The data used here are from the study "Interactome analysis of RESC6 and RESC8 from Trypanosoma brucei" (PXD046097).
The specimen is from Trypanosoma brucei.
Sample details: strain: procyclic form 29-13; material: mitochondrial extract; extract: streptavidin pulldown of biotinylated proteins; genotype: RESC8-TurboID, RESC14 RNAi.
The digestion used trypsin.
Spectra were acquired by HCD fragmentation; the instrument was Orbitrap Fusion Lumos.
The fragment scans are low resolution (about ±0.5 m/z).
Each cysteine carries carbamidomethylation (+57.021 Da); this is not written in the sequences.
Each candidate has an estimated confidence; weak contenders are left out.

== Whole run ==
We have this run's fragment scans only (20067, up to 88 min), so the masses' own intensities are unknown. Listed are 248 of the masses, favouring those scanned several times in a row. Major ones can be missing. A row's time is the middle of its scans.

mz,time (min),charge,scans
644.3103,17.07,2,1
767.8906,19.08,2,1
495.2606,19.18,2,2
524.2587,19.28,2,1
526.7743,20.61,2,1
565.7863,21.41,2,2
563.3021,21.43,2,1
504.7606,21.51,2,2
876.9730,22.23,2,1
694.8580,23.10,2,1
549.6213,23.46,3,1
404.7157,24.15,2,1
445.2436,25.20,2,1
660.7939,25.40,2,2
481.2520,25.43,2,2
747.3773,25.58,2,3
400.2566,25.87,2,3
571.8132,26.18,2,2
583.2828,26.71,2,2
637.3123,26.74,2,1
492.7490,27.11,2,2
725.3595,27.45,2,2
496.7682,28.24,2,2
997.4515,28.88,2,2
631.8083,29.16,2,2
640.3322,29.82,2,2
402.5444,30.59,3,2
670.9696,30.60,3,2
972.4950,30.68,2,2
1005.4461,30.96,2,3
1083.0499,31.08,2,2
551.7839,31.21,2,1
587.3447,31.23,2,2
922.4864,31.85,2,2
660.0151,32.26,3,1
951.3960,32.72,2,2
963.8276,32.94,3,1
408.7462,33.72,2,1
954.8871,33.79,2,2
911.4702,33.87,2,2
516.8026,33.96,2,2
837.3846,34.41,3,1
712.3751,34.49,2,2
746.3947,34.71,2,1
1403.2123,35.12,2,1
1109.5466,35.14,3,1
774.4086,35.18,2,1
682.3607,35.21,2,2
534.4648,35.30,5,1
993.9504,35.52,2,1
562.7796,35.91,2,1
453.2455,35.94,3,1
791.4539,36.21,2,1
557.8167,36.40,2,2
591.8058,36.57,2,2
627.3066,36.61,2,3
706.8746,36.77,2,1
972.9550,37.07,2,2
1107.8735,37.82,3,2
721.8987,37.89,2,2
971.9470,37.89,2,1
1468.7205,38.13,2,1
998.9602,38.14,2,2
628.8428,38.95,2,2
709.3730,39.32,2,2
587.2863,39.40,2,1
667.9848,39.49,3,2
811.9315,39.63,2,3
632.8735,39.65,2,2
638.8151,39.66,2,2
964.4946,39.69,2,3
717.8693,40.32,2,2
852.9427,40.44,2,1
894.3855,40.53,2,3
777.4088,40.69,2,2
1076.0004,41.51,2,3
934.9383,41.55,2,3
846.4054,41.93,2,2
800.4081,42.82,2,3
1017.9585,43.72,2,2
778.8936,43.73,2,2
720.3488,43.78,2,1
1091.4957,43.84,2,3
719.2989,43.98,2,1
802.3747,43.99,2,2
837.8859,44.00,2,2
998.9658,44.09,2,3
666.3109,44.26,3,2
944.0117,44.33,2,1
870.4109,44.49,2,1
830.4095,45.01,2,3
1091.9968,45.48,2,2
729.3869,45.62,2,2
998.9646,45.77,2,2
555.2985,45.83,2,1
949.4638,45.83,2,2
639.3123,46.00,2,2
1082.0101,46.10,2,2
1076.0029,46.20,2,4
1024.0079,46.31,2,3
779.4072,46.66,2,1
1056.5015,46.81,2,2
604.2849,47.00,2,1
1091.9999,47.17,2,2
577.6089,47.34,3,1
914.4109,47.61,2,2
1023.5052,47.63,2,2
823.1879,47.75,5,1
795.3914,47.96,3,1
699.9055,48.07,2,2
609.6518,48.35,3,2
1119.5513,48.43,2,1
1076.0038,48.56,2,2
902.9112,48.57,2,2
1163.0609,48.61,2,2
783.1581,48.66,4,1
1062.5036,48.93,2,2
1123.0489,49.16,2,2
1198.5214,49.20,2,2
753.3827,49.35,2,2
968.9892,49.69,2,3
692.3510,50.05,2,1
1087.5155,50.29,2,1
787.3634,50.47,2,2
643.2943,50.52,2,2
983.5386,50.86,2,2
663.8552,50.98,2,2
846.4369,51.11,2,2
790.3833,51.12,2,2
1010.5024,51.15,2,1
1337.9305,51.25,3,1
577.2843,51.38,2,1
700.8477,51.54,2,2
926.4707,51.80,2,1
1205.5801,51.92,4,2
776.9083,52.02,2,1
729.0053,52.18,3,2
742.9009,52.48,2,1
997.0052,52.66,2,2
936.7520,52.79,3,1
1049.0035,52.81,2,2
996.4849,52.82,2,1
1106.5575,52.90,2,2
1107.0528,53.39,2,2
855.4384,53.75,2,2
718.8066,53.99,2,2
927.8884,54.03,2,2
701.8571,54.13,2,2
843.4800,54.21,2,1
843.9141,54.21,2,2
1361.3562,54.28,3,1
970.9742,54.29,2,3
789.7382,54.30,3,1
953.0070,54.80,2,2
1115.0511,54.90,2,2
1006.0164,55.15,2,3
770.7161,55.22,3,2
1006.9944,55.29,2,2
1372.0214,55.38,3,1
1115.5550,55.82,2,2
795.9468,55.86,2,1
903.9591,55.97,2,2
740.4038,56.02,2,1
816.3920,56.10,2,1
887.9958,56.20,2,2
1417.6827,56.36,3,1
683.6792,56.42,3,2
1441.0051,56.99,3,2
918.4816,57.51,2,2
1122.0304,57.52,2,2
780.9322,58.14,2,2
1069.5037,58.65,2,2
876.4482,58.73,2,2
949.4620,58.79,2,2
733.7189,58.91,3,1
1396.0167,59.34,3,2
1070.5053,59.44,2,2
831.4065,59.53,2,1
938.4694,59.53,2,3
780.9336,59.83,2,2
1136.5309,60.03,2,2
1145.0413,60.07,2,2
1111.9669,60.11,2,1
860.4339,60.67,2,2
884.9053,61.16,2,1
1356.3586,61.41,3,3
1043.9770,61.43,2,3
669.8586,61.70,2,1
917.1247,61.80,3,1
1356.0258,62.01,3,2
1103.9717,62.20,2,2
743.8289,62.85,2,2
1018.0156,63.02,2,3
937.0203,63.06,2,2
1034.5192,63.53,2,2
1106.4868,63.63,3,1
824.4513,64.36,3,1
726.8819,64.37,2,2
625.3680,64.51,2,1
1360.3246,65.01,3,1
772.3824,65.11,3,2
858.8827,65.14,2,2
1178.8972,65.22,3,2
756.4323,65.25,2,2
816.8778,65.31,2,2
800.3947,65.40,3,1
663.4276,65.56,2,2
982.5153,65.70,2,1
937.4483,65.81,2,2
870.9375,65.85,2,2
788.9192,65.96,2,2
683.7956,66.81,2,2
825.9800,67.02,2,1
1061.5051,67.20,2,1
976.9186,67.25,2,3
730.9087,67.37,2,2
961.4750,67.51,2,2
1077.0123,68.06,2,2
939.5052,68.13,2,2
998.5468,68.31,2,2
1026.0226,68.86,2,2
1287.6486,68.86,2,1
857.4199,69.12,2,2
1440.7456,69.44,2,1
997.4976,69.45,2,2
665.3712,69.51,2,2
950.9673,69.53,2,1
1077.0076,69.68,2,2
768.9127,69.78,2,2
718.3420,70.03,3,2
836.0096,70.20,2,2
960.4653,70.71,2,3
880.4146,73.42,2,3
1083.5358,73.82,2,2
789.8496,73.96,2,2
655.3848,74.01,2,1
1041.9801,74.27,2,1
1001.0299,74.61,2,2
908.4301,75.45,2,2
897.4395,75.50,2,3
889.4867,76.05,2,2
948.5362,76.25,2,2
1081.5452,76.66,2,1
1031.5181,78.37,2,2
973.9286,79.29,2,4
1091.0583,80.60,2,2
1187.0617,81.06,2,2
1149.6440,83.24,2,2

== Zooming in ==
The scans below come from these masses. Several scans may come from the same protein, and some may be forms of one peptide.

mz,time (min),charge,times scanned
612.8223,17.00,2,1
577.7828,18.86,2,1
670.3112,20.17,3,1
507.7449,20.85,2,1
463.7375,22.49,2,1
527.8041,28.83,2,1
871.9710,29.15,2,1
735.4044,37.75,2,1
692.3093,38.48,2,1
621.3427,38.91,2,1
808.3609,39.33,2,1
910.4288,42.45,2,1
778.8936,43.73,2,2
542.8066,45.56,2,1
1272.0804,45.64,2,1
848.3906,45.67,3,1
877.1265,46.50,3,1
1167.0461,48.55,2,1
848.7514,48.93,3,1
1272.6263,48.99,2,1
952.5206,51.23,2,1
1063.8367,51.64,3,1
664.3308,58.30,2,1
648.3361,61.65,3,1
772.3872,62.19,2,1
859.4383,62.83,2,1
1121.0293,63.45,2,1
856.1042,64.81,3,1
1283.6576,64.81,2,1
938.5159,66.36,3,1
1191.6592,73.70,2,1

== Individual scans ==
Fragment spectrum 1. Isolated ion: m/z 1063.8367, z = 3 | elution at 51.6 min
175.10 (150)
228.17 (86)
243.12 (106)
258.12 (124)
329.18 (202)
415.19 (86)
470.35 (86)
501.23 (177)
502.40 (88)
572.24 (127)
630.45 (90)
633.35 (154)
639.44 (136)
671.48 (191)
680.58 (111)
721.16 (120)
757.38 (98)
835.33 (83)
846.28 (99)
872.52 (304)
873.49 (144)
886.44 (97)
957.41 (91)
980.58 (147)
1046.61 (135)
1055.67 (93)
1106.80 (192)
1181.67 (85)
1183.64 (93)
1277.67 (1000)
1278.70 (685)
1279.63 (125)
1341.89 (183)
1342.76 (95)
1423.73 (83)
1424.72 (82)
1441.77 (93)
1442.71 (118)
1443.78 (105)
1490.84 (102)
Explained peaks: y1 +R 175.10, y9 980.58, y12 +PSL 1277.67, y12²⁺ 639.44, y14 +NV 1490.84, b3 +NHY 415.19, b6 +TQL 757.38, b7 +D 872.52, b11²⁺ 680.58, y4-H2O 501.23, b12-NH3 1441.77, b7 isotope 873.49, y12 isotope 1278.70
Peptide call: NHYTQLDPCETVIQNVPSLSESGTNTER
Certainty: strong

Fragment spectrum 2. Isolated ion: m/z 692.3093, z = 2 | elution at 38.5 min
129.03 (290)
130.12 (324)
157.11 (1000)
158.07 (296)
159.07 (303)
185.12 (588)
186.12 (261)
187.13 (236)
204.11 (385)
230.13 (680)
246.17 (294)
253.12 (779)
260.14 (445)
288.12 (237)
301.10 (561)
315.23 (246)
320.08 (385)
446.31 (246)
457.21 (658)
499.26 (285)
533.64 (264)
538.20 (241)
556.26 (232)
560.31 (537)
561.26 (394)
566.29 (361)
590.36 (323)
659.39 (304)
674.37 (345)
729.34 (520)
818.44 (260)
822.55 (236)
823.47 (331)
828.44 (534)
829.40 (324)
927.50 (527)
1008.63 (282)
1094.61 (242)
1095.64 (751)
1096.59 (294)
Explained peaks: y2 +DW 320.08, y3 +H 457.21, y4 +V 556.26, y6 +YV 818.44, b2 +DN 230.13, b3 +A 301.10, b5 +QH 566.29, b6 +Y 729.34, b7 +V 828.44, b8 +V 927.50, b10²⁺ +HD 590.36, y4-H2O or a5 538.20, immonium W 159.07, b7 isotope 829.40
Peptide call: DNAQHYVVHDW
Certainty: very strong

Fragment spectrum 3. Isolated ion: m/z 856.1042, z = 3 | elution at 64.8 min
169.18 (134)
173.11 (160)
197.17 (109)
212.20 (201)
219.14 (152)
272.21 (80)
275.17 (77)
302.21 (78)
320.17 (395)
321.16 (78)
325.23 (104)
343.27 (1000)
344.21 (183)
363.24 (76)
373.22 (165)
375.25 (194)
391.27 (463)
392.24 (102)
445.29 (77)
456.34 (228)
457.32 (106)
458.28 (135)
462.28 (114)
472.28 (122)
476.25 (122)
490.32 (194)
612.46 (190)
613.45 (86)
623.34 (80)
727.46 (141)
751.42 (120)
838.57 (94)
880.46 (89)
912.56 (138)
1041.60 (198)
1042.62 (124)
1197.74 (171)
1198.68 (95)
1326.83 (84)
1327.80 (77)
Explained peaks: y3 +PVK 343.27, y4 +I 456.34, y6 +GV 612.46, y7 +D 727.46, y9 +NA 912.56, y10 +E 1041.60, y13 +EGV 1326.83, b2 +TA 173.11, b3 +F 320.17, b4 +A 391.27, b5 +V 490.32, y3-H2O 325.23, b3-H2O 302.21, b4-H2O 373.22, b5-H2O 472.28, a4 363.24, a5 462.28, y12 or y22²⁺ 1197.74, b4 isotope 392.24, y6 isotope 613.45, y10 isotope 1042.62, y13 isotope 1327.80
Peptide call: TAFAVPNYTFQEGVENADGVIPVK
Certainty: very strong

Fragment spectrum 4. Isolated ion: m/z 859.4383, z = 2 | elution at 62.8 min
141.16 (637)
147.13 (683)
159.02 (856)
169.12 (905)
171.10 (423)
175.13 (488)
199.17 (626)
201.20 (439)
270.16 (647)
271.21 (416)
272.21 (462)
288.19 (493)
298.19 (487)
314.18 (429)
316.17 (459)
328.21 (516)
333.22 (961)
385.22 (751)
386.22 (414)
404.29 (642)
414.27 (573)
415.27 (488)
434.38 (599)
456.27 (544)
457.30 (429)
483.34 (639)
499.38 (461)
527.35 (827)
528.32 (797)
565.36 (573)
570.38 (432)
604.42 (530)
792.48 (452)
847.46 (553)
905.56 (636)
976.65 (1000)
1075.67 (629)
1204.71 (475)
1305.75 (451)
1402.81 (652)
Explained peaks: y1 +K 147.13, y2 +W 333.22, y3 +T 434.38, y4 +M 565.36, y6 +QV 792.48, y7 +I 905.56, y8 +A 976.65, y9 +V 1075.67, y10 +E 1204.71, y11 +T 1305.75, y12 +P 1402.81, b4 316.17, b4-H2O 298.19, a4 288.19, a5 385.22, immonium W 159.02
Peptide call: GSGNPTEVAIQVMTWK
Certainty: very strong

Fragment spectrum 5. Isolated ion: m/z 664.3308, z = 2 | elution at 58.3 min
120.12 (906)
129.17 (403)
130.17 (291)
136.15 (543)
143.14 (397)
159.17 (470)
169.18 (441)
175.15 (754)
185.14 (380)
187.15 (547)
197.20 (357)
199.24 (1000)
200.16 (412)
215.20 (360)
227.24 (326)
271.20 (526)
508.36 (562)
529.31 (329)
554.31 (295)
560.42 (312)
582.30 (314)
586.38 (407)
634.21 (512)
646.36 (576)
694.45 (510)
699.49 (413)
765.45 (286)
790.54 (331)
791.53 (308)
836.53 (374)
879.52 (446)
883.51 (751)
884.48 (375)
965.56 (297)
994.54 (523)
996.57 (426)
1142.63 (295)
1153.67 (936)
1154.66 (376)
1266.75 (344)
Explained peaks: y1 +R 175.15, y4 +FVS 508.36, y5 +W 694.45, y6 +A 765.45, y7 +N 879.52, y8 +D 994.54, b2 +VS 187.15, b6 634.21, b10 1153.67, b2-H2O 169.18, immonium F 120.12, b10 isotope 1154.66
Peptide call: VSFDNAWFVSR
Certainty: very strong

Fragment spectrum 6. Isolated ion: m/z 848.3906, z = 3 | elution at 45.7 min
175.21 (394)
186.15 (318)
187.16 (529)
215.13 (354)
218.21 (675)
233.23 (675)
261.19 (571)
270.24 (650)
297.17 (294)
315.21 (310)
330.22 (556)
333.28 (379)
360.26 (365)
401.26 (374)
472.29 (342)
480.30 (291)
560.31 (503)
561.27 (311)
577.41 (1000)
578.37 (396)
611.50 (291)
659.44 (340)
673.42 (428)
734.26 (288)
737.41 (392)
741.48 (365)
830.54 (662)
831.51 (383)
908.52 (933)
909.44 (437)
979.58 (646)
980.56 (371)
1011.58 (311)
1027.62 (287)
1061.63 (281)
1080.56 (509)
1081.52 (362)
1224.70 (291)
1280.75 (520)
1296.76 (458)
Explained peaks: y2 +AK 218.21, y3 +D 333.28, y4 +F 480.30, y5 +P 577.41, y6 +C 737.41, y8 +GN 908.52, y9 +A 979.58, y10 +T 1080.56, b2 +LF 261.19, b14-H2O²⁺ 659.44, a2 233.23, y5 isotope 578.37, y8 isotope 909.44, y9 isotope 980.56, y10 isotope 1081.52
Peptide call: LFEGQGSGLGQSSSQTAGNCPFDAK
Certainty: strong

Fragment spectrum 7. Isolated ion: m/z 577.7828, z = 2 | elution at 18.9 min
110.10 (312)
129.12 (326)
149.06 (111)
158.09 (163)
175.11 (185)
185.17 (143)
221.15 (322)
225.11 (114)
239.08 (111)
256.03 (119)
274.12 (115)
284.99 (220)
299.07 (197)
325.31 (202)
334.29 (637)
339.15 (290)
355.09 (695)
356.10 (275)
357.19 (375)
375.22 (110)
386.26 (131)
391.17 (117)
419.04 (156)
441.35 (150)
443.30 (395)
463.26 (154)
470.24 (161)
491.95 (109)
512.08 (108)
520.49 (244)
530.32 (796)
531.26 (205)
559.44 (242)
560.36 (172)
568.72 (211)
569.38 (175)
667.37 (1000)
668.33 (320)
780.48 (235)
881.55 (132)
Explained peaks: y1 +R 175.11, y4 +PGG 386.26, y5 +G 443.30, y6 +S 530.32, y7 +H 667.37, y7²⁺ 334.29, y8 +I 780.48, y9 +T 881.55, y9²⁺ 441.35, y10²⁺ +T 491.95, y11²⁺ +G 520.49, b3 +DGT 274.12, b4 +T 375.22, y1-NH3 158.09, b4-H2O 357.19, b5-H2O 470.24, precursor-H2O²⁺ 568.72, immonium H 110.10, y6 isotope 531.26, y7 isotope 668.33
Peptide call: DGTTIHSGPGGR
Certainty: very strong

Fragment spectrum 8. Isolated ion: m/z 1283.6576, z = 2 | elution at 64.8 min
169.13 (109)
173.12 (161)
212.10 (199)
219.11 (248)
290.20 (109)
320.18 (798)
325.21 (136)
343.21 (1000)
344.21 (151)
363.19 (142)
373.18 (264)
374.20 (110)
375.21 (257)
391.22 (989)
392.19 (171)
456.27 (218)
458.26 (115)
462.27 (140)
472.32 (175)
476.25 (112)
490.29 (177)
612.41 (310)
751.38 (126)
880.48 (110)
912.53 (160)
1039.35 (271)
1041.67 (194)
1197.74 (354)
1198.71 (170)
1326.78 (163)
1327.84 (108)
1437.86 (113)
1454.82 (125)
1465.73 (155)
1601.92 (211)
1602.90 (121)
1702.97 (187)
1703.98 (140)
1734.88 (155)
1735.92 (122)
The same neutral mass as scan 3, at another charge and at about the same time. Shared peaks include scan 3's b4, b5, y3, y4, y6, y9, y10 and y13.
Explained peaks: y3 +PVK 343.21, y4 +I 456.27, y6 +GV 612.41, y9 +NAD 912.53, y10 +E 1041.67, y12 +GV 1197.74, y13 +E 1326.78, y14 +Q 1454.82, y15 +F 1601.92, y16 +T 1702.97, y19²⁺ +PNY 1039.35, b2 +TA 173.12, b3 +F 320.18, b4 +A 391.22, b5 +V 490.29, y3-H2O 325.21, b4-H2O 373.18, b5-H2O 472.32, a4 363.19, a5 462.27, b4 isotope 392.19, y12 isotope 1198.71, y13 isotope 1327.84, y15 isotope 1602.90, y16 isotope 1703.98
Peptide call: TAFAVPNYTFQEGVENADGVIPVK
Certainty: very strong

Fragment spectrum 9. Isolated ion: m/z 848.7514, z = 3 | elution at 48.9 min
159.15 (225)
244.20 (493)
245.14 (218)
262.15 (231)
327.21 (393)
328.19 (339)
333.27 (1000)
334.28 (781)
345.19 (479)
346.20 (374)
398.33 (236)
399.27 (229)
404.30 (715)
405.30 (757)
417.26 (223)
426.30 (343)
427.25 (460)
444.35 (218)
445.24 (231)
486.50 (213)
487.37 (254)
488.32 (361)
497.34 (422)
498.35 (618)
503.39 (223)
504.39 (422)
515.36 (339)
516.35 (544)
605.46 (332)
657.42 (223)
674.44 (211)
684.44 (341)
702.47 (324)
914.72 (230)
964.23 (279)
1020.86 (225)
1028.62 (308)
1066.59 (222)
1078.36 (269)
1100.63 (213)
Explained peaks: y2 +PK 244.20, y4 +EM 504.39, y9 1028.62, y18³⁺ 657.42, b10 1100.63, b19²⁺ 1020.86, y4-NH3 487.37
Peptide call: AVFEERPATVEESAGPLEQEMPK
Certainty: weak

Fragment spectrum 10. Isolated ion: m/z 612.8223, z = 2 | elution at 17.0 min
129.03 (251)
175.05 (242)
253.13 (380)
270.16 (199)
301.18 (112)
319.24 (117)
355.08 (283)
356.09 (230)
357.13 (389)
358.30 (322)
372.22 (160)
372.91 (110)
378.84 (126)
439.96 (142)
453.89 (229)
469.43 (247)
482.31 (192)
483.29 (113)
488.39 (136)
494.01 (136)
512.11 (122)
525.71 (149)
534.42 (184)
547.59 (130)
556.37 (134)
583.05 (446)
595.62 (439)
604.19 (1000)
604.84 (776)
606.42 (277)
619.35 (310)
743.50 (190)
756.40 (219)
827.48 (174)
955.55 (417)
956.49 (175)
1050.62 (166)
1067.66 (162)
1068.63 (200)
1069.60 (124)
Explained peaks: y1 +R 175.05, y3 +SG 319.24, y4 +Y 482.31, y5 +H 619.35, y6 +H 756.40, y6²⁺ 378.84, y7 +A 827.48, y8 +Q 955.55, y9²⁺ +R 556.37, b2 +LR 270.16, b4 +QA 469.43, b5 +H 606.42, b6 +H 743.50, b7²⁺ +Y 453.89, b9 +SG 1050.62, y3-H2O or y5-H2O²⁺ 301.18, precursor-H2O²⁺ 604.19, y8 isotope 956.49
Peptide call: LRQAHHYSGR
Certainty: very strong

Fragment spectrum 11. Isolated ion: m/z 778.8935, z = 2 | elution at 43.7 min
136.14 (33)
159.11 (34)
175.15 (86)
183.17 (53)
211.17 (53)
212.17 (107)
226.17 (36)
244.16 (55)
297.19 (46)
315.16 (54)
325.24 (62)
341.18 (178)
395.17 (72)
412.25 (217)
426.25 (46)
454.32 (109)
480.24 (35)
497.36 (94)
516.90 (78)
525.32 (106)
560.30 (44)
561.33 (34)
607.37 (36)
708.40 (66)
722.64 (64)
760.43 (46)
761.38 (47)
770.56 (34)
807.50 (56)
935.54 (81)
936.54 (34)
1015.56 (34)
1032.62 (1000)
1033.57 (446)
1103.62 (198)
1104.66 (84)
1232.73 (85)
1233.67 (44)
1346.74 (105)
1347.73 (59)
Explained peaks: y1 +R 175.15, y6 708.40, y7 +V 807.50, y9 +GA 935.54, y10 +P 1032.62, y10²⁺ 516.90, y11 +A 1103.62, y12 +E 1232.73, y13 +N 1346.74, b2 +LP 211.17, b3 +N 325.24, b4 +E 454.32, b5 +A 525.32, b10 936.54, y10-NH3 1015.56, a2 183.17, a3 297.19, a4 426.25, a5 497.36, y10 isotope 1033.57, y11 isotope 1104.66, y12 isotope 1233.67, y13 isotope 1347.73
Peptide call: LPNEAPGAVSSMVER
Certainty: very strong

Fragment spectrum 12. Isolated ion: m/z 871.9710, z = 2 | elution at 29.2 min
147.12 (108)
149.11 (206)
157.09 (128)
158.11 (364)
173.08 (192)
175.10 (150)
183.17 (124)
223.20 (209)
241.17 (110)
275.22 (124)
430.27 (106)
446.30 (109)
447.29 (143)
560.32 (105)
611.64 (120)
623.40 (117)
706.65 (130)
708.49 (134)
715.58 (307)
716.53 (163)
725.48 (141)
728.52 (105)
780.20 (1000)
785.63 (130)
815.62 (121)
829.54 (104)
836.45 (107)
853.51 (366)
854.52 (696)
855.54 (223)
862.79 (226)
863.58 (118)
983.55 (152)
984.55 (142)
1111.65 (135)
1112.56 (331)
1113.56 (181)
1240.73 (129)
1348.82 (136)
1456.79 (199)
Explained peaks: y1 +K 147.12, y2 +K 275.22, y11 1348.82, y13²⁺ +PI 780.20, y14²⁺ +A 815.62, y6-H2O 728.52, b7-H2O 708.49, a2 157.09, precursor-H2O²⁺ 862.79
Peptide call: LAPITDDDRQELTKK
Certainty: strong

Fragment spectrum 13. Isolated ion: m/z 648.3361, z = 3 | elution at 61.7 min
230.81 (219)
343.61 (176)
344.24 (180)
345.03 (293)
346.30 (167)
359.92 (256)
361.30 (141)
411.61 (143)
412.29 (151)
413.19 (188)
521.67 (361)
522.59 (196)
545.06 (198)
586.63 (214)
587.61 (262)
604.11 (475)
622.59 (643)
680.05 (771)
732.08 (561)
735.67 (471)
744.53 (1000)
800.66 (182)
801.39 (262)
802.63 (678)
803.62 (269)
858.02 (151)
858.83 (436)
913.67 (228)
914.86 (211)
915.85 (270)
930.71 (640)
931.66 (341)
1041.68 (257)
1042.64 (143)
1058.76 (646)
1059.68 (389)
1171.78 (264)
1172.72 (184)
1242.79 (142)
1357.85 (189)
Explained peaks: y7 802.63, y11²⁺ 622.59, y12²⁺ +D 680.05, y13²⁺ +E 744.53, y14²⁺ +L 801.39, y15²⁺ +D 858.83, y16²⁺ +N 915.85, b13²⁺ 735.67, y9-H2O 1041.68, y7 isotope 803.62, y9-H2O isotope 1042.64
Peptide call: LNDLEDALQQ[+0.9840]AKEDLAR
Certainty: weak
Alternative assignments: LNDLEDALQ[+0.9840]QAKEDLAR - very weak

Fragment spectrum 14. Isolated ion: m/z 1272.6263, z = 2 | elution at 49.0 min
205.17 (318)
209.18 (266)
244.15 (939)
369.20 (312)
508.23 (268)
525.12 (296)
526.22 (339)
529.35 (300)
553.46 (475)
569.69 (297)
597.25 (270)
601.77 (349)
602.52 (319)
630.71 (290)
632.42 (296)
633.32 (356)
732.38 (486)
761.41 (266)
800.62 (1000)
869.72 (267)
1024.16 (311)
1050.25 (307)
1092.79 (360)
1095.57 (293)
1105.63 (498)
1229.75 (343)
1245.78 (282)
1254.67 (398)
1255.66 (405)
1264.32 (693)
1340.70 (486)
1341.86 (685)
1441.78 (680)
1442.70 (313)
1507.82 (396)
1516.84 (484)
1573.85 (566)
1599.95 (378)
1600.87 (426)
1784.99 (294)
Explained peaks: y2 +PK 244.15, y5 +QEM 632.42, y6 +E 761.41, b6 732.38, b11 1229.75, b14 +ESA 1516.84, b15 +G 1573.85, b12-H2O 1340.70
Peptide call: AVFEERPATVEESAGPLEQEMPK
Certainty: strong

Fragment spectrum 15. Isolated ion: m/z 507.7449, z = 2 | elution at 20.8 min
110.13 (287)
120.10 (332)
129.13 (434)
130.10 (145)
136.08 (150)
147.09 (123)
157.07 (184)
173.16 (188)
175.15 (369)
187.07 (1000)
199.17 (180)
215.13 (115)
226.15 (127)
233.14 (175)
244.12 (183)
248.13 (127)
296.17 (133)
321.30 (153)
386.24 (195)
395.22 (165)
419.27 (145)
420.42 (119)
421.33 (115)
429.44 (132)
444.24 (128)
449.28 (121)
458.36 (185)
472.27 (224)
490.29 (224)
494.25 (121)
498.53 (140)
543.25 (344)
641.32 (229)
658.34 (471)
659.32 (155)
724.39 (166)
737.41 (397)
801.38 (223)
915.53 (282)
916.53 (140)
Explained peaks: y1 +R 175.15, y4 +AHC 543.25, y5 +D 658.34, y6²⁺ +L 386.24, y8 +GS 915.53, y8²⁺ 458.36, b2 +VG 157.07, b3 +S 244.12, y5-NH3 641.32, b3-H2O 226.15, a2 129.13, a5 444.24, y3 or b5 472.27, immonium H 110.13, y5 isotope 659.32, y8 isotope 916.53
Peptide call: VGSLDAHCR
Certainty: very strong

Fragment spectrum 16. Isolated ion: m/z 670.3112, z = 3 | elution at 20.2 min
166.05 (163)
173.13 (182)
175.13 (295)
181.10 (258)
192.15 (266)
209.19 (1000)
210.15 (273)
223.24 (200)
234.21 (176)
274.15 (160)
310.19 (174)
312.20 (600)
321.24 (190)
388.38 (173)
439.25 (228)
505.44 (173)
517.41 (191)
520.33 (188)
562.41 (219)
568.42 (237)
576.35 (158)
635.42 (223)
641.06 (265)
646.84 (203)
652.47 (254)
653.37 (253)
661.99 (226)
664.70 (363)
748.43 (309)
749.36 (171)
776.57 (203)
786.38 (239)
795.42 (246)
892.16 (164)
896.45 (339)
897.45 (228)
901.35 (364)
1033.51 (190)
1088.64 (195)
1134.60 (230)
Explained peaks: y2 +SK 234.21, y3 +S 321.24, y5 +QA 520.33, y6 +D 635.42, y7 +C 795.42, y8 +T 896.45, y9 +H 1033.51, y9²⁺ 517.41, y10 +T 1134.60, y16²⁺ 901.35, y17³⁺ +H 646.84, b2 +AH 209.19, b3 +T 310.19, b4 +E 439.25, b5 +H 576.35, b7 +SL 776.57, y16-H2O²⁺ 892.16, a2 181.10, a7 748.43, precursor-H2O³⁺ 664.70, y8 isotope 897.45
Peptide call: AHTEHSLVTHTCDQASSK
Certainty: very strong

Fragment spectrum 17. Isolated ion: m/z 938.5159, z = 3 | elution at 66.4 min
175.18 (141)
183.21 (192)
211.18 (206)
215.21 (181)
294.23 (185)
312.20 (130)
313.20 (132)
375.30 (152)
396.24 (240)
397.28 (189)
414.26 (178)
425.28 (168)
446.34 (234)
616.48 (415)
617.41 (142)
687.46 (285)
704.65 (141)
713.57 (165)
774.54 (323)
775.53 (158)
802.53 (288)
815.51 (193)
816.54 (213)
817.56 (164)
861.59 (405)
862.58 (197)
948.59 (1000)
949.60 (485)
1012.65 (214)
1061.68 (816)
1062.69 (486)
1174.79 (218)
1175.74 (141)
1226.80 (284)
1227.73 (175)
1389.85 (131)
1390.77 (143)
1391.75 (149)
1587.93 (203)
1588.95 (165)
Explained peaks: y1 +R 175.18, y3 +SL 375.30, y4 +A 446.34, y6 +GI 616.48, y7 +A 687.46, y8 +S 774.54, y9 +S 861.59, y10 +S 948.59, y11 +L 1061.68, y12 +L 1174.79, y14 +NT 1389.85, y16 +PT 1587.93, b2 +LT 215.21, b3 +P 312.20, b4 +L 425.28, b12 1226.80, b3-H2O 294.23, y6 isotope 617.41, y8 isotope 775.53, y9 isotope 862.58, y10 isotope 949.60, y11 isotope 1062.69, y12 isotope 1175.74, b12 isotope 1227.73, y16 isotope 1588.95
Peptide call: LTPLPSTSSTLQPTNTLLSSSAGIASLR
Certainty: very strong

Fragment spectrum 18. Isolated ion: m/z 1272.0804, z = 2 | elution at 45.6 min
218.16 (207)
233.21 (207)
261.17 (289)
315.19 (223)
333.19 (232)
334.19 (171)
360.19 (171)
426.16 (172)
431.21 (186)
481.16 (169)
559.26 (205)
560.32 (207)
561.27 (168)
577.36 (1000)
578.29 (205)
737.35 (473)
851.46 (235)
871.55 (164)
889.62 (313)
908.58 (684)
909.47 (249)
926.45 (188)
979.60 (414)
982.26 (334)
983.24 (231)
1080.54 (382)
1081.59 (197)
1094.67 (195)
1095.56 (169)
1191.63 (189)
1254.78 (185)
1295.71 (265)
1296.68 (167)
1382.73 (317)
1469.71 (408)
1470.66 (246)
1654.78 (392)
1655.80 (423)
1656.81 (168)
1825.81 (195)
The same neutral mass as scan 6, at another charge and at about the same time. Shared peaks include scan 6's b2, y2, y3, y5, y6, y8, y9 and y10.
Explained peaks: y2 +AK 218.16, y3 +D 333.19, y5 +PF 577.36, y6 +C 737.35, y7 +N 851.46, y8 +G 908.58, y9 +A 979.60, y10 +T 1080.54, y12 +SQ 1295.71, y13 +S 1382.73, y14 +S 1469.71, y16 +GQ 1654.78, b2 +LF 261.17, b9 889.62, y3-H2O 315.19, y5-H2O 559.26, y5-NH3 560.32, y11-NH3 1191.63, b9-H2O 871.55, a2 233.21, y5 isotope 578.29, y8 isotope 909.47, y10 isotope 1081.59, y12 isotope 1296.68, y14 isotope 1470.66, y16 isotope 1655.80
Peptide call: LFEGQGSGLGQSSSQTAGNCPFDAK
Certainty: very strong

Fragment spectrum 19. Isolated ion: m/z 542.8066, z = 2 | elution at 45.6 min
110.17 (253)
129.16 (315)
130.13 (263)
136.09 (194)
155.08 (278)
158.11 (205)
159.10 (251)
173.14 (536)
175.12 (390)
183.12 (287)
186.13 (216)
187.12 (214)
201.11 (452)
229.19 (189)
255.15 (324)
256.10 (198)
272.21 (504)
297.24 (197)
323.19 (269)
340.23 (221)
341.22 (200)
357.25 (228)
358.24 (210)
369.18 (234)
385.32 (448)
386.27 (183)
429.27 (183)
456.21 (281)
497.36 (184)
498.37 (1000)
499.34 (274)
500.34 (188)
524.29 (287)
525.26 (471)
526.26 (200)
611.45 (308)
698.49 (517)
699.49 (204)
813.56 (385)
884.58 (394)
Explained peaks: y1 +R 175.12, y2 +P 272.21, y3 +L 385.32, y4 +I 498.37, y5 +I 611.45, y6 +S 698.49, y7 +D 813.56, y8 +A 884.58, b2 +EA 201.11, y1-NH3 158.11, b2-H2O 183.12, b4-H2O 369.18, b5-H2O 456.21, a2 173.14, y4 isotope 499.34, y6 isotope 699.49
Peptide call: EAADSIILPR
Certainty: very strong

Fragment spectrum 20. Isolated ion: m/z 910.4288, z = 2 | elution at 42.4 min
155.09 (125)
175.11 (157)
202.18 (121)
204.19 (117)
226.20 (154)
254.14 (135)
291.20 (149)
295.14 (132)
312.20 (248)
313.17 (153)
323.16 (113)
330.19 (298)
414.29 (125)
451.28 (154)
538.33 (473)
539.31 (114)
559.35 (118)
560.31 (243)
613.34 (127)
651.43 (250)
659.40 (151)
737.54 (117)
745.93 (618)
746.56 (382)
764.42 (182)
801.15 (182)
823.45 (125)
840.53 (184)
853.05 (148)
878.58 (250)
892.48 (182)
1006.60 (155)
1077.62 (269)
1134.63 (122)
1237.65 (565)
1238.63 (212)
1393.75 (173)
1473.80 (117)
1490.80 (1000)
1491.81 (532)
Explained peaks: y2 +GK 204.19, y3 +S 291.20, y4 +C 451.28, y5 +S 538.33, y6 +L 651.43, y7 +L 764.42, y8 +N 878.58, y9 +Q 1006.60, y10 +A 1077.62, y11 +C 1237.65, y13 +GV 1393.75, y14 +P 1490.80, y14²⁺ 745.93, b2 +NS 202.18, b3 +Q 330.19, y14-NH3 1473.80, y15-H2O²⁺ 801.15, b3-H2O 312.20, y5 isotope 539.31, y11 isotope 1238.63, y14 isotope 1491.81
Peptide call: NSQPGVCAQNLLSCSGK
Certainty: very strong

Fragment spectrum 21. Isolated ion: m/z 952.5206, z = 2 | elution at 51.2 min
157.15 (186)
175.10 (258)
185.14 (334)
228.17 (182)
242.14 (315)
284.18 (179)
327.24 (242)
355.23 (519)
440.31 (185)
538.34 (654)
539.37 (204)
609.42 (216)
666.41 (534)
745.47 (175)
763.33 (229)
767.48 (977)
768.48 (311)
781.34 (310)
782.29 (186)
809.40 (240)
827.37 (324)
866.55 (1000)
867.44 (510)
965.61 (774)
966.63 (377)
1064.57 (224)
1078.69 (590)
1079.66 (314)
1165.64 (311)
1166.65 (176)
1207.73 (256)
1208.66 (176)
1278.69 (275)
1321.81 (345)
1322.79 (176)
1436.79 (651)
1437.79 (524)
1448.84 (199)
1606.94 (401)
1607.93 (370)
Explained peaks: y1 +R 175.10, y4 +PHE 538.34, y5 +A 609.42, y6 +G 666.41, y7 +T 767.48, y8 +V 866.55, y9 +V 965.61, y10 +L 1078.69, y11 +E 1207.73, y12 +N 1321.81, y13 +D 1436.79, y15 +GI 1606.94, b2 +AL 185.14, b4 +IG 355.23, b8-NH3 809.40, b13-NH3 1278.69, a4 327.24, a5 440.31, y1-H2O or a2 157.15, y4 isotope 539.37, y7 isotope 768.48, y8 isotope 867.44, y9 isotope 966.63, y10 isotope 1079.66, y11 isotope 1208.66, y12 isotope 1322.79, y13 isotope 1437.79, y15 isotope 1607.93
Peptide call: ALIGIDNELVVTGAPHER
Certainty: very strong

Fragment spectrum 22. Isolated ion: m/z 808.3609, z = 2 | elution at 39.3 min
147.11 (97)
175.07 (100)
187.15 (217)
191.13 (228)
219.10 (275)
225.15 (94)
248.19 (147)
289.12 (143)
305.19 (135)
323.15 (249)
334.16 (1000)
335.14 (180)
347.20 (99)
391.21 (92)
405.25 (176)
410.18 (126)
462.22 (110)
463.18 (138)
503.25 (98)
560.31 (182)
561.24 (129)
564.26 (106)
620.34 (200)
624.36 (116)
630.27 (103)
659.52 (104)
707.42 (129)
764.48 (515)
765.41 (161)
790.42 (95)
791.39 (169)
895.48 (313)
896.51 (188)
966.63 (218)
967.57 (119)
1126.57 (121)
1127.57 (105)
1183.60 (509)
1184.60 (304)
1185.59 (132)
Explained peaks: y1 +K 147.11, y2 +T 248.19, y3 +V 347.20, y4 +D 462.22, y6 +GT 620.34, y7 +S 707.42, y8 +G 764.48, y9 +M 895.48, y10 +A 966.63, y11 +C 1126.57, y12 +G 1183.60, b2 +FA 219.10, b3 +D 334.16, a2 191.13, a4 405.25, y8 isotope 765.41, y9 isotope 896.51, y10 isotope 967.57, y11 isotope 1127.57, y12 isotope 1184.60
Peptide call: FADVGCAMGSGTDVTK
Certainty: very strong

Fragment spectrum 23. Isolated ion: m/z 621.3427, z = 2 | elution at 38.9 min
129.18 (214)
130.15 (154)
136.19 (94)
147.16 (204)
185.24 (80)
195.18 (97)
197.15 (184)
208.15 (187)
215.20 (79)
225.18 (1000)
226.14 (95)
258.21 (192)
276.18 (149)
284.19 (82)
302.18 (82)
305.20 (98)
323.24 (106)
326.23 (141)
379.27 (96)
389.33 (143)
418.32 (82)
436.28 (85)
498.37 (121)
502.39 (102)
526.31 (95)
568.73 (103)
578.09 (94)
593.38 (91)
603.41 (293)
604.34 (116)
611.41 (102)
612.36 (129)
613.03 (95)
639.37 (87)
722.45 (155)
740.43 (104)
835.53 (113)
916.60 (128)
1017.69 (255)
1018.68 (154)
Explained peaks: y1 +K 147.16, y2 +E 276.18, y3 +L 389.33, y4 +L 502.39, y5 +T 603.41, y5²⁺ 302.18, y8 +EAI 916.60, y9 +T 1017.69, y10²⁺ +H 578.09, b2 +SH 225.18, b3 +T 326.23, b5 +EA 526.31, b6 +I 639.37, b7 +T 740.43, y1-H2O 129.18, y2-H2O 258.21, b7-H2O 722.45, b8-H2O 835.53, a2 197.15, a6 611.41, precursor-H2O²⁺ 612.36, y5 isotope 604.34, y9 isotope 1018.68
Peptide call: SHTEAITLLEK
Certainty: very strong

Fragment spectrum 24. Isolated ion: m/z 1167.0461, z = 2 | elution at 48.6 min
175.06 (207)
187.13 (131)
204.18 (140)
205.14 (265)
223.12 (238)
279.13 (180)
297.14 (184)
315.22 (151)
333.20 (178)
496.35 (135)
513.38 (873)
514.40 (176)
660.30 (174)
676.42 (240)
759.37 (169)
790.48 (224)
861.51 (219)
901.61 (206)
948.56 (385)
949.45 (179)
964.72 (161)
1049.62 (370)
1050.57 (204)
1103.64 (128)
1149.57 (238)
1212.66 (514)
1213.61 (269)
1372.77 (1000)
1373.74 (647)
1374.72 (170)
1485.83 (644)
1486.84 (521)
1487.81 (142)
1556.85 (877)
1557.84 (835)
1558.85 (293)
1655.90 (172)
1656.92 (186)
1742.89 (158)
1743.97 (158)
Explained peaks: y1 +R 175.06, y4 +PLQ 513.38, y5 +Y 676.42, y6 +N 790.48, y7 +A 861.51, y8 +S 948.56, y9 +T 1049.62, y10 +Y 1212.66, y11 +C 1372.77, y12 +L 1485.83, y13 +A 1556.85, y14 +V 1655.90, y15 +S 1742.89, b3 +CAT 333.20, y4-NH3 496.35, b3-H2O 315.22, b8-H2O 660.30, b9-H2O 759.37, b12-H2O 1103.64, a2 204.18, y4 isotope 514.40, y8 isotope 949.45, y9 isotope 1050.57, y10 isotope 1213.61, y11 isotope 1373.74, y12 isotope 1486.84, y13 isotope 1557.84, y14 isotope 1656.92, y15 isotope 1743.97
Peptide call: CATGGGSSVALCYTSANYPLQR
Certainty: very strong

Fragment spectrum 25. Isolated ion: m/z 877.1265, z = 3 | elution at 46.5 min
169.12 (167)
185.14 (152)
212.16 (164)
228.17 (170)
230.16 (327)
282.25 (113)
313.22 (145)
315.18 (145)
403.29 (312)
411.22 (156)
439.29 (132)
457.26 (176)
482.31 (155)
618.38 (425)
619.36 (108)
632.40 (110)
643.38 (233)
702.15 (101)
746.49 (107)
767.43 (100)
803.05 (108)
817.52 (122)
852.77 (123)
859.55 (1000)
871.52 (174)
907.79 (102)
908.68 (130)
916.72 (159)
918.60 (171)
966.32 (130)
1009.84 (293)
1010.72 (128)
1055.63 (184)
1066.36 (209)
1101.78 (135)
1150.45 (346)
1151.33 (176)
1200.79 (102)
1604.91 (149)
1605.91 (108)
Explained peaks: y6 618.38, y7 +K 746.49, y8 +A 817.52, y9 +T 918.60, y10 +H 1055.63, y13²⁺ +YAL 702.15, y15 +SD 1604.91, y15²⁺ 803.05, y16²⁺ +V 852.77, y17²⁺ +Q 916.72, y18²⁺ +V 966.32, y19²⁺ +S 1009.84, y20²⁺ +L 1066.36, y21²⁺ +A 1101.78, y22²⁺ +P 1150.45, y22³⁺ 767.43, y23²⁺ +T 1200.79, b2 +QT 230.16, y3-H2O 315.18, y4-NH3 403.29, b2-H2O 212.16, b3-H2O 313.22, b4-NH3 411.22, b5-NH3 482.31, precursor-H2O³⁺ 871.52, y6 isotope 619.36, y15 isotope 1605.91
Peptide call: QTTPALSVQVSDYALHTAKPTSEGK
Certainty: very strong

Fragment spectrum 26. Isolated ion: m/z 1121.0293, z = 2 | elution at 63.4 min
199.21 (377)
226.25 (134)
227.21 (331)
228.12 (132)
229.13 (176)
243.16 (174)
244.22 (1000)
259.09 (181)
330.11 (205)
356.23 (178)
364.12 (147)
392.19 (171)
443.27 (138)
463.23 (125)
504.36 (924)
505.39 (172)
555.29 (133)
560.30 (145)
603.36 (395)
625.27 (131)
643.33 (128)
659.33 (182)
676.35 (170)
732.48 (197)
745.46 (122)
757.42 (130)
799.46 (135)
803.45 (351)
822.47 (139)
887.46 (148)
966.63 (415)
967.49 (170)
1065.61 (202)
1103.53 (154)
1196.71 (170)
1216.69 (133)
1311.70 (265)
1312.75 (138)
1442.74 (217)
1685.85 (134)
Explained peaks: y2 +PK 244.22, y4 +PY 504.36, y5 +V 603.36, y6 +E 732.48, y7 +A 803.45, y8 +Y 966.63, y9 +V 1065.61, y10 +M 1196.71, y11 +D 1311.70, y12 +M 1442.74, y14 +NE 1685.85, b2 +LL 227.21, b3 +E 356.23, b7 799.46, y2-H2O 226.25, a2 199.21, y4 isotope 505.39, y8 isotope 967.49, y11 isotope 1312.75
Peptide call: LLEEANEMDMVYAEVPYPK
Certainty: very strong

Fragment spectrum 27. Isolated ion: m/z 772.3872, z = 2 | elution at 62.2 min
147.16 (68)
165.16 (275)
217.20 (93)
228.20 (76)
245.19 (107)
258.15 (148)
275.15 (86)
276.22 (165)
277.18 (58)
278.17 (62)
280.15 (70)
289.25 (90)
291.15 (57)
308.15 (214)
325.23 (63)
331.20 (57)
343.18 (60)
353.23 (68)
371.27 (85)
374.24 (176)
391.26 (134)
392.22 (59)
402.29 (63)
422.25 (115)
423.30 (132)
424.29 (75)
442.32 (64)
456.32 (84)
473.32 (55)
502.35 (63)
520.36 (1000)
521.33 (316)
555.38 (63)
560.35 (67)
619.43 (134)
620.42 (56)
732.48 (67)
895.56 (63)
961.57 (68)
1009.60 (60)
Explained peaks: y1 +K 147.16, y2 +E 276.22, y3 +F 423.30, y4 +P 520.36, y5 +V 619.43, y6 +L 732.48, y7 +Y 895.56, y8 +N 1009.60, b2 +FC 308.15, b3 +N 422.25, y2-H2O 258.15, y4-H2O 502.35, b2-NH3 291.15, a2 280.15, y4 isotope 521.33, y5 isotope 620.42
Peptide call: FCNLNYLVPFEK
Certainty: very strong

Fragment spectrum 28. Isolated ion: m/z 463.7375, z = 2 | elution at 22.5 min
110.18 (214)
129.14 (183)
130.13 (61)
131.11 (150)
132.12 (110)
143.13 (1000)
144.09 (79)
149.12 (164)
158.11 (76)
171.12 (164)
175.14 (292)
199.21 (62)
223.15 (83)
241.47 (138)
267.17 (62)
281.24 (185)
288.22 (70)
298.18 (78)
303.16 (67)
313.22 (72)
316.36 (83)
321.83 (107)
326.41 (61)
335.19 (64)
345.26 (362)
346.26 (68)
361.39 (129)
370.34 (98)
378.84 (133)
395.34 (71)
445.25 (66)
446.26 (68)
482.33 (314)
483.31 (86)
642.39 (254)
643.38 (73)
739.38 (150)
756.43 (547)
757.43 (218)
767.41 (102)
Explained peaks: y1 +R 175.14, y2 +I 288.22, y3 +G 345.26, y4 +H 482.33, y5 +C 642.39, y5²⁺ 321.83, y6 +N 756.43, y6²⁺ 378.84, b2 +GI 171.12, b4 +NC 445.25, y1-NH3 158.11, y6-NH3 739.38, b3-H2O 267.17, a2 143.13, immonium H 110.18, y4 isotope 483.31, y5 isotope 643.38, y6 isotope 757.43
Peptide call: GINCHGIR
Certainty: very strong

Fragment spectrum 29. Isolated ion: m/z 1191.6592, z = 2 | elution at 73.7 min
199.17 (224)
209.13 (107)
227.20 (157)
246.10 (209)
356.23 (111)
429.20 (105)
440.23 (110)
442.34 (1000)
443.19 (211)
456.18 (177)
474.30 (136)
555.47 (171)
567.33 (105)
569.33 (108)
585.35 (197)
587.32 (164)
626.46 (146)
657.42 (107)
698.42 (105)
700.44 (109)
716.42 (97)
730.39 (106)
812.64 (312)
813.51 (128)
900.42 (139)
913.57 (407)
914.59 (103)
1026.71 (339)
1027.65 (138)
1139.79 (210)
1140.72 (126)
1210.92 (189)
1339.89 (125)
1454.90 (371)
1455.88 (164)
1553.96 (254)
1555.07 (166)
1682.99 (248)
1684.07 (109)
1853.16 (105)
Explained peaks: y2 +VK 246.10, y4 +PV 442.34, y5 +L 555.47, y6 +A 626.46, y8 +GE 812.64, y9 +T 913.57, y10 +L 1026.71, y11 +L 1139.79, y12 +A 1210.92, y13 +E 1339.89, y14 +D 1454.90, y15 +V 1553.96, y16 +E 1682.99, y18 +GL 1853.16, b2 +II 227.20, b3 +E 356.23, b6 +SSG 587.32, b7 +L 700.44, b2-H2O 209.13, b6-H2O 569.33, a2 199.17, y4 isotope 443.19, y8 isotope 813.51, y9 isotope 914.59, y10 isotope 1027.65, y11 isotope 1140.72, y14 isotope 1455.88, y15 isotope 1555.07, y16 isotope 1684.07
Peptide call: IIESSGLEVDEALLTGEALPVVK
Certainty: very strong

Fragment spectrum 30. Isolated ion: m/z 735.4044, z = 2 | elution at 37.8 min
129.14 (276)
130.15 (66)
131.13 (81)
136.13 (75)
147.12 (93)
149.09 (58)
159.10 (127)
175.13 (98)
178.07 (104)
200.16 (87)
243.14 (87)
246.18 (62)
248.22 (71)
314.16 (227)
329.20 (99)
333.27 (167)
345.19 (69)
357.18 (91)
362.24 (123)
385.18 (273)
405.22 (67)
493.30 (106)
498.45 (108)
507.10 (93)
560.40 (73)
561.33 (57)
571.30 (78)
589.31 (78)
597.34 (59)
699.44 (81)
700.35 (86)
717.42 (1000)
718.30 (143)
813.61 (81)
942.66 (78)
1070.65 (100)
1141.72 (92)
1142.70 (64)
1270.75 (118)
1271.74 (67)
Explained peaks: y1 +R 175.13, y4 +PLL 498.45, y5 +V 597.34, y7 +SE 813.61, y8 +E 942.66, y9 +Q 1070.65, y10 +A 1141.72, y10²⁺ 571.30, y11 +E 1270.75, b2 +AK 200.16, b3 +E 329.20, y10 isotope 1142.70, y11 isotope 1271.74
Peptide call: AKEAQESEVPLLR
Certainty: very strong

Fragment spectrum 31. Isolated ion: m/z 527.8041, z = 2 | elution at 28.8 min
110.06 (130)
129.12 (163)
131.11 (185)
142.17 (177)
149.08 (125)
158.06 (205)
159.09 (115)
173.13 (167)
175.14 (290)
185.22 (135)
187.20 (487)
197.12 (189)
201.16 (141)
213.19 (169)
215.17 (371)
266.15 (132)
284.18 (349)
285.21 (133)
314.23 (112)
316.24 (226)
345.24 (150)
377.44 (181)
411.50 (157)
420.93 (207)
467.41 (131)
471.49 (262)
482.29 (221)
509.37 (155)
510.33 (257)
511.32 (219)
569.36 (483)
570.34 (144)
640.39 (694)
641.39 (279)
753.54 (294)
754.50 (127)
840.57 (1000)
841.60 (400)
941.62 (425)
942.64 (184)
Explained peaks: y1 +R 175.14, y3 +GL 345.24, y4 +H 482.29, y5 +S 569.36, y6 +A 640.39, y7 +L 753.54, y7²⁺ 377.44, y8 +S 840.57, y8²⁺ 420.93, y9 +T 941.62, y9²⁺ 471.49, b2 +IT 215.17, y1-NH3 158.06, b2-H2O 197.12, b3-H2O 284.18, a2 187.20, immonium H 110.06, y5 isotope 570.34, y6 isotope 641.39, y7 isotope 754.50, y8 isotope 841.60, y9 isotope 942.64
Peptide call: ITSLASHGLR
Certainty: very strong

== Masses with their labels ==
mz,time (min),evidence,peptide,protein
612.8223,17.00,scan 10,LRQAHHYSGR,Tb08.6H23.40
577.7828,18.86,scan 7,DGTTIHSGPGGR,Tb08.28A12.190
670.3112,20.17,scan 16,AHTEHSLVTHTCDQASSK,Tb03.25B21.30
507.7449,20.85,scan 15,VGSLDAHCR,Tb08.26E13.370
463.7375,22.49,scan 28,GINCHGIR,Tb08.6H23.40
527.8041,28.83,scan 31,ITSLASHGLR,"Calcium motive p-type ATPase, putative (Q38CW7)"
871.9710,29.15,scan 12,LAPITDDDRQELTKK,"Calcium motive p-type ATPase, putative (Q38CW7)"
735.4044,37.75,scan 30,AKEAQESEVPLLR,Tb06.4M18.770
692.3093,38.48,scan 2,DNAQHYVVHDW,Tb08.6H23.40
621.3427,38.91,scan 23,SHTEAITLLEK,Tb03.25B21.30
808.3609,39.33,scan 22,FADVGCAMGSGTDVTK,"Calcium motive p-type ATPase, putative (Q38CW7)"
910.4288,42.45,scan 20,NSQPGVCAQNLLSCSGK,Tb03.25B21.30
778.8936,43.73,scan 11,LPNEAPGAVSSMVER,Tb08.6H23.40
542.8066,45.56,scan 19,EAADSIILPR,Tb06.4M18.770
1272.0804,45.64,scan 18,LFEGQGSGLGQSSSQTAGNCPFDAK,Tb03.25B21.30
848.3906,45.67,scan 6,LFEGQGSGLGQSSSQTAGNCPFDAK,Tb03.25B21.30
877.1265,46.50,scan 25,QTTPALSVQVSDYALHTAKPTSEGK,"Dynein, putative (Q382A7)"
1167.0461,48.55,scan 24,CATGGGSSVALCYTSANYPLQR,Tb08.6H23.40
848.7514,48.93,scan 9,AVFEERPATVEESAGPLEQEMPK (uncertain),"Tb04.2H8.690, if the peptide is right"
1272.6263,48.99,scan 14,AVFEERPATVEESAGPLEQEMPK,Tb04.2H8.690
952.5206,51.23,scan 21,ALIGIDNELVVTGAPHER,"Calcium motive p-type ATPase, putative (Q38CW7)"
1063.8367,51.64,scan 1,NHYTQLDPCETVIQNVPSLSESGTNTER,"Dynein, putative (Q382A7)"
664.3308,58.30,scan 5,VSFDNAWFVSR,Tb03.25B21.30
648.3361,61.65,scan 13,LNDLEDALQQ[+0.9840]AKEDLAR (only a guess),"KRT1 of Homo sapiens (or a close relative), a contaminant, if the peptide is right"
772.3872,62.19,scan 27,FCNLNYLVPFEK,Tb04.2H8.690
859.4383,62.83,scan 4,GSGNPTEVAIQVMTWK,"Calcium motive p-type ATPase, putative (Q38CW7)"
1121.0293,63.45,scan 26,LLEEANEMDMVYAEVPYPK,Tb04.2H8.690
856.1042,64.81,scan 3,TAFAVPNYTFQEGVENADGVIPVK,Tb04.2H8.690
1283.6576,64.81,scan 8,TAFAVPNYTFQEGVENADGVIPVK,Tb04.2H8.690
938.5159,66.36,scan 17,LTPLPSTSSTLQPTNTLLSSSAGIASLR,Tb08.26E13.370
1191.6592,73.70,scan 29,IIESSGLEVDEALLTGEALPVVK,"Calcium motive p-type ATPase, putative (Q38CW7)"

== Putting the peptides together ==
- Scans 1 and 25: 2 peptides of Dynein, putative (Tb11.01.5910, Q382A7). These scans cover residues 40-67 and 453-477 of its 602 residues.
- Scans 2, 10, 11, 24 and 28: 5 peptides of Aldehyde dehydrogenase domain-containing protein (Tb08.6H23.40, Q57U66). These scans cover residues 41-50, 178-207, 499-513 and 549-559 of its 559 residues.
- Scans 3, 8, 14, 26 and 27: 4 peptides of Uncharacterized protein (Tb04.2H8.690, Q583Y4). These scans cover residues 229-240, 358-399 and 410-433 of its 448 residues. Scan 9 may belong here too.
- Scans 4, 12, 21, 22, 29 and 31: 6 peptides of Calcium motive p-type ATPase, putative (Tb09.244.2570, Q38CW7). These scans cover residues 186-208, 376-393, 445-460, 525-549 and 707-722 of its 1041 residues.
- Scans 5, 6, 16, 18, 20 and 23: 5 peptides of Uncharacterized protein (Tb03.25B21.30, Q57XK5). These scans cover residues 63-79, 399-409, 477-501, 983-993 and 1004-1021 of its 1163 residues.
- Scans 15 and 17: 2 peptides of Uncharacterized protein (Tb08.26E13.370, Q57X13). These scans cover residues 31-58 and 77-85 of its 368 residues.
- Scans 19 and 30: 2 peptides of Uncharacterized protein (Tb06.4M18.770, Q584S1). These scans cover residues 159-168 and 209-221 of its 924 residues.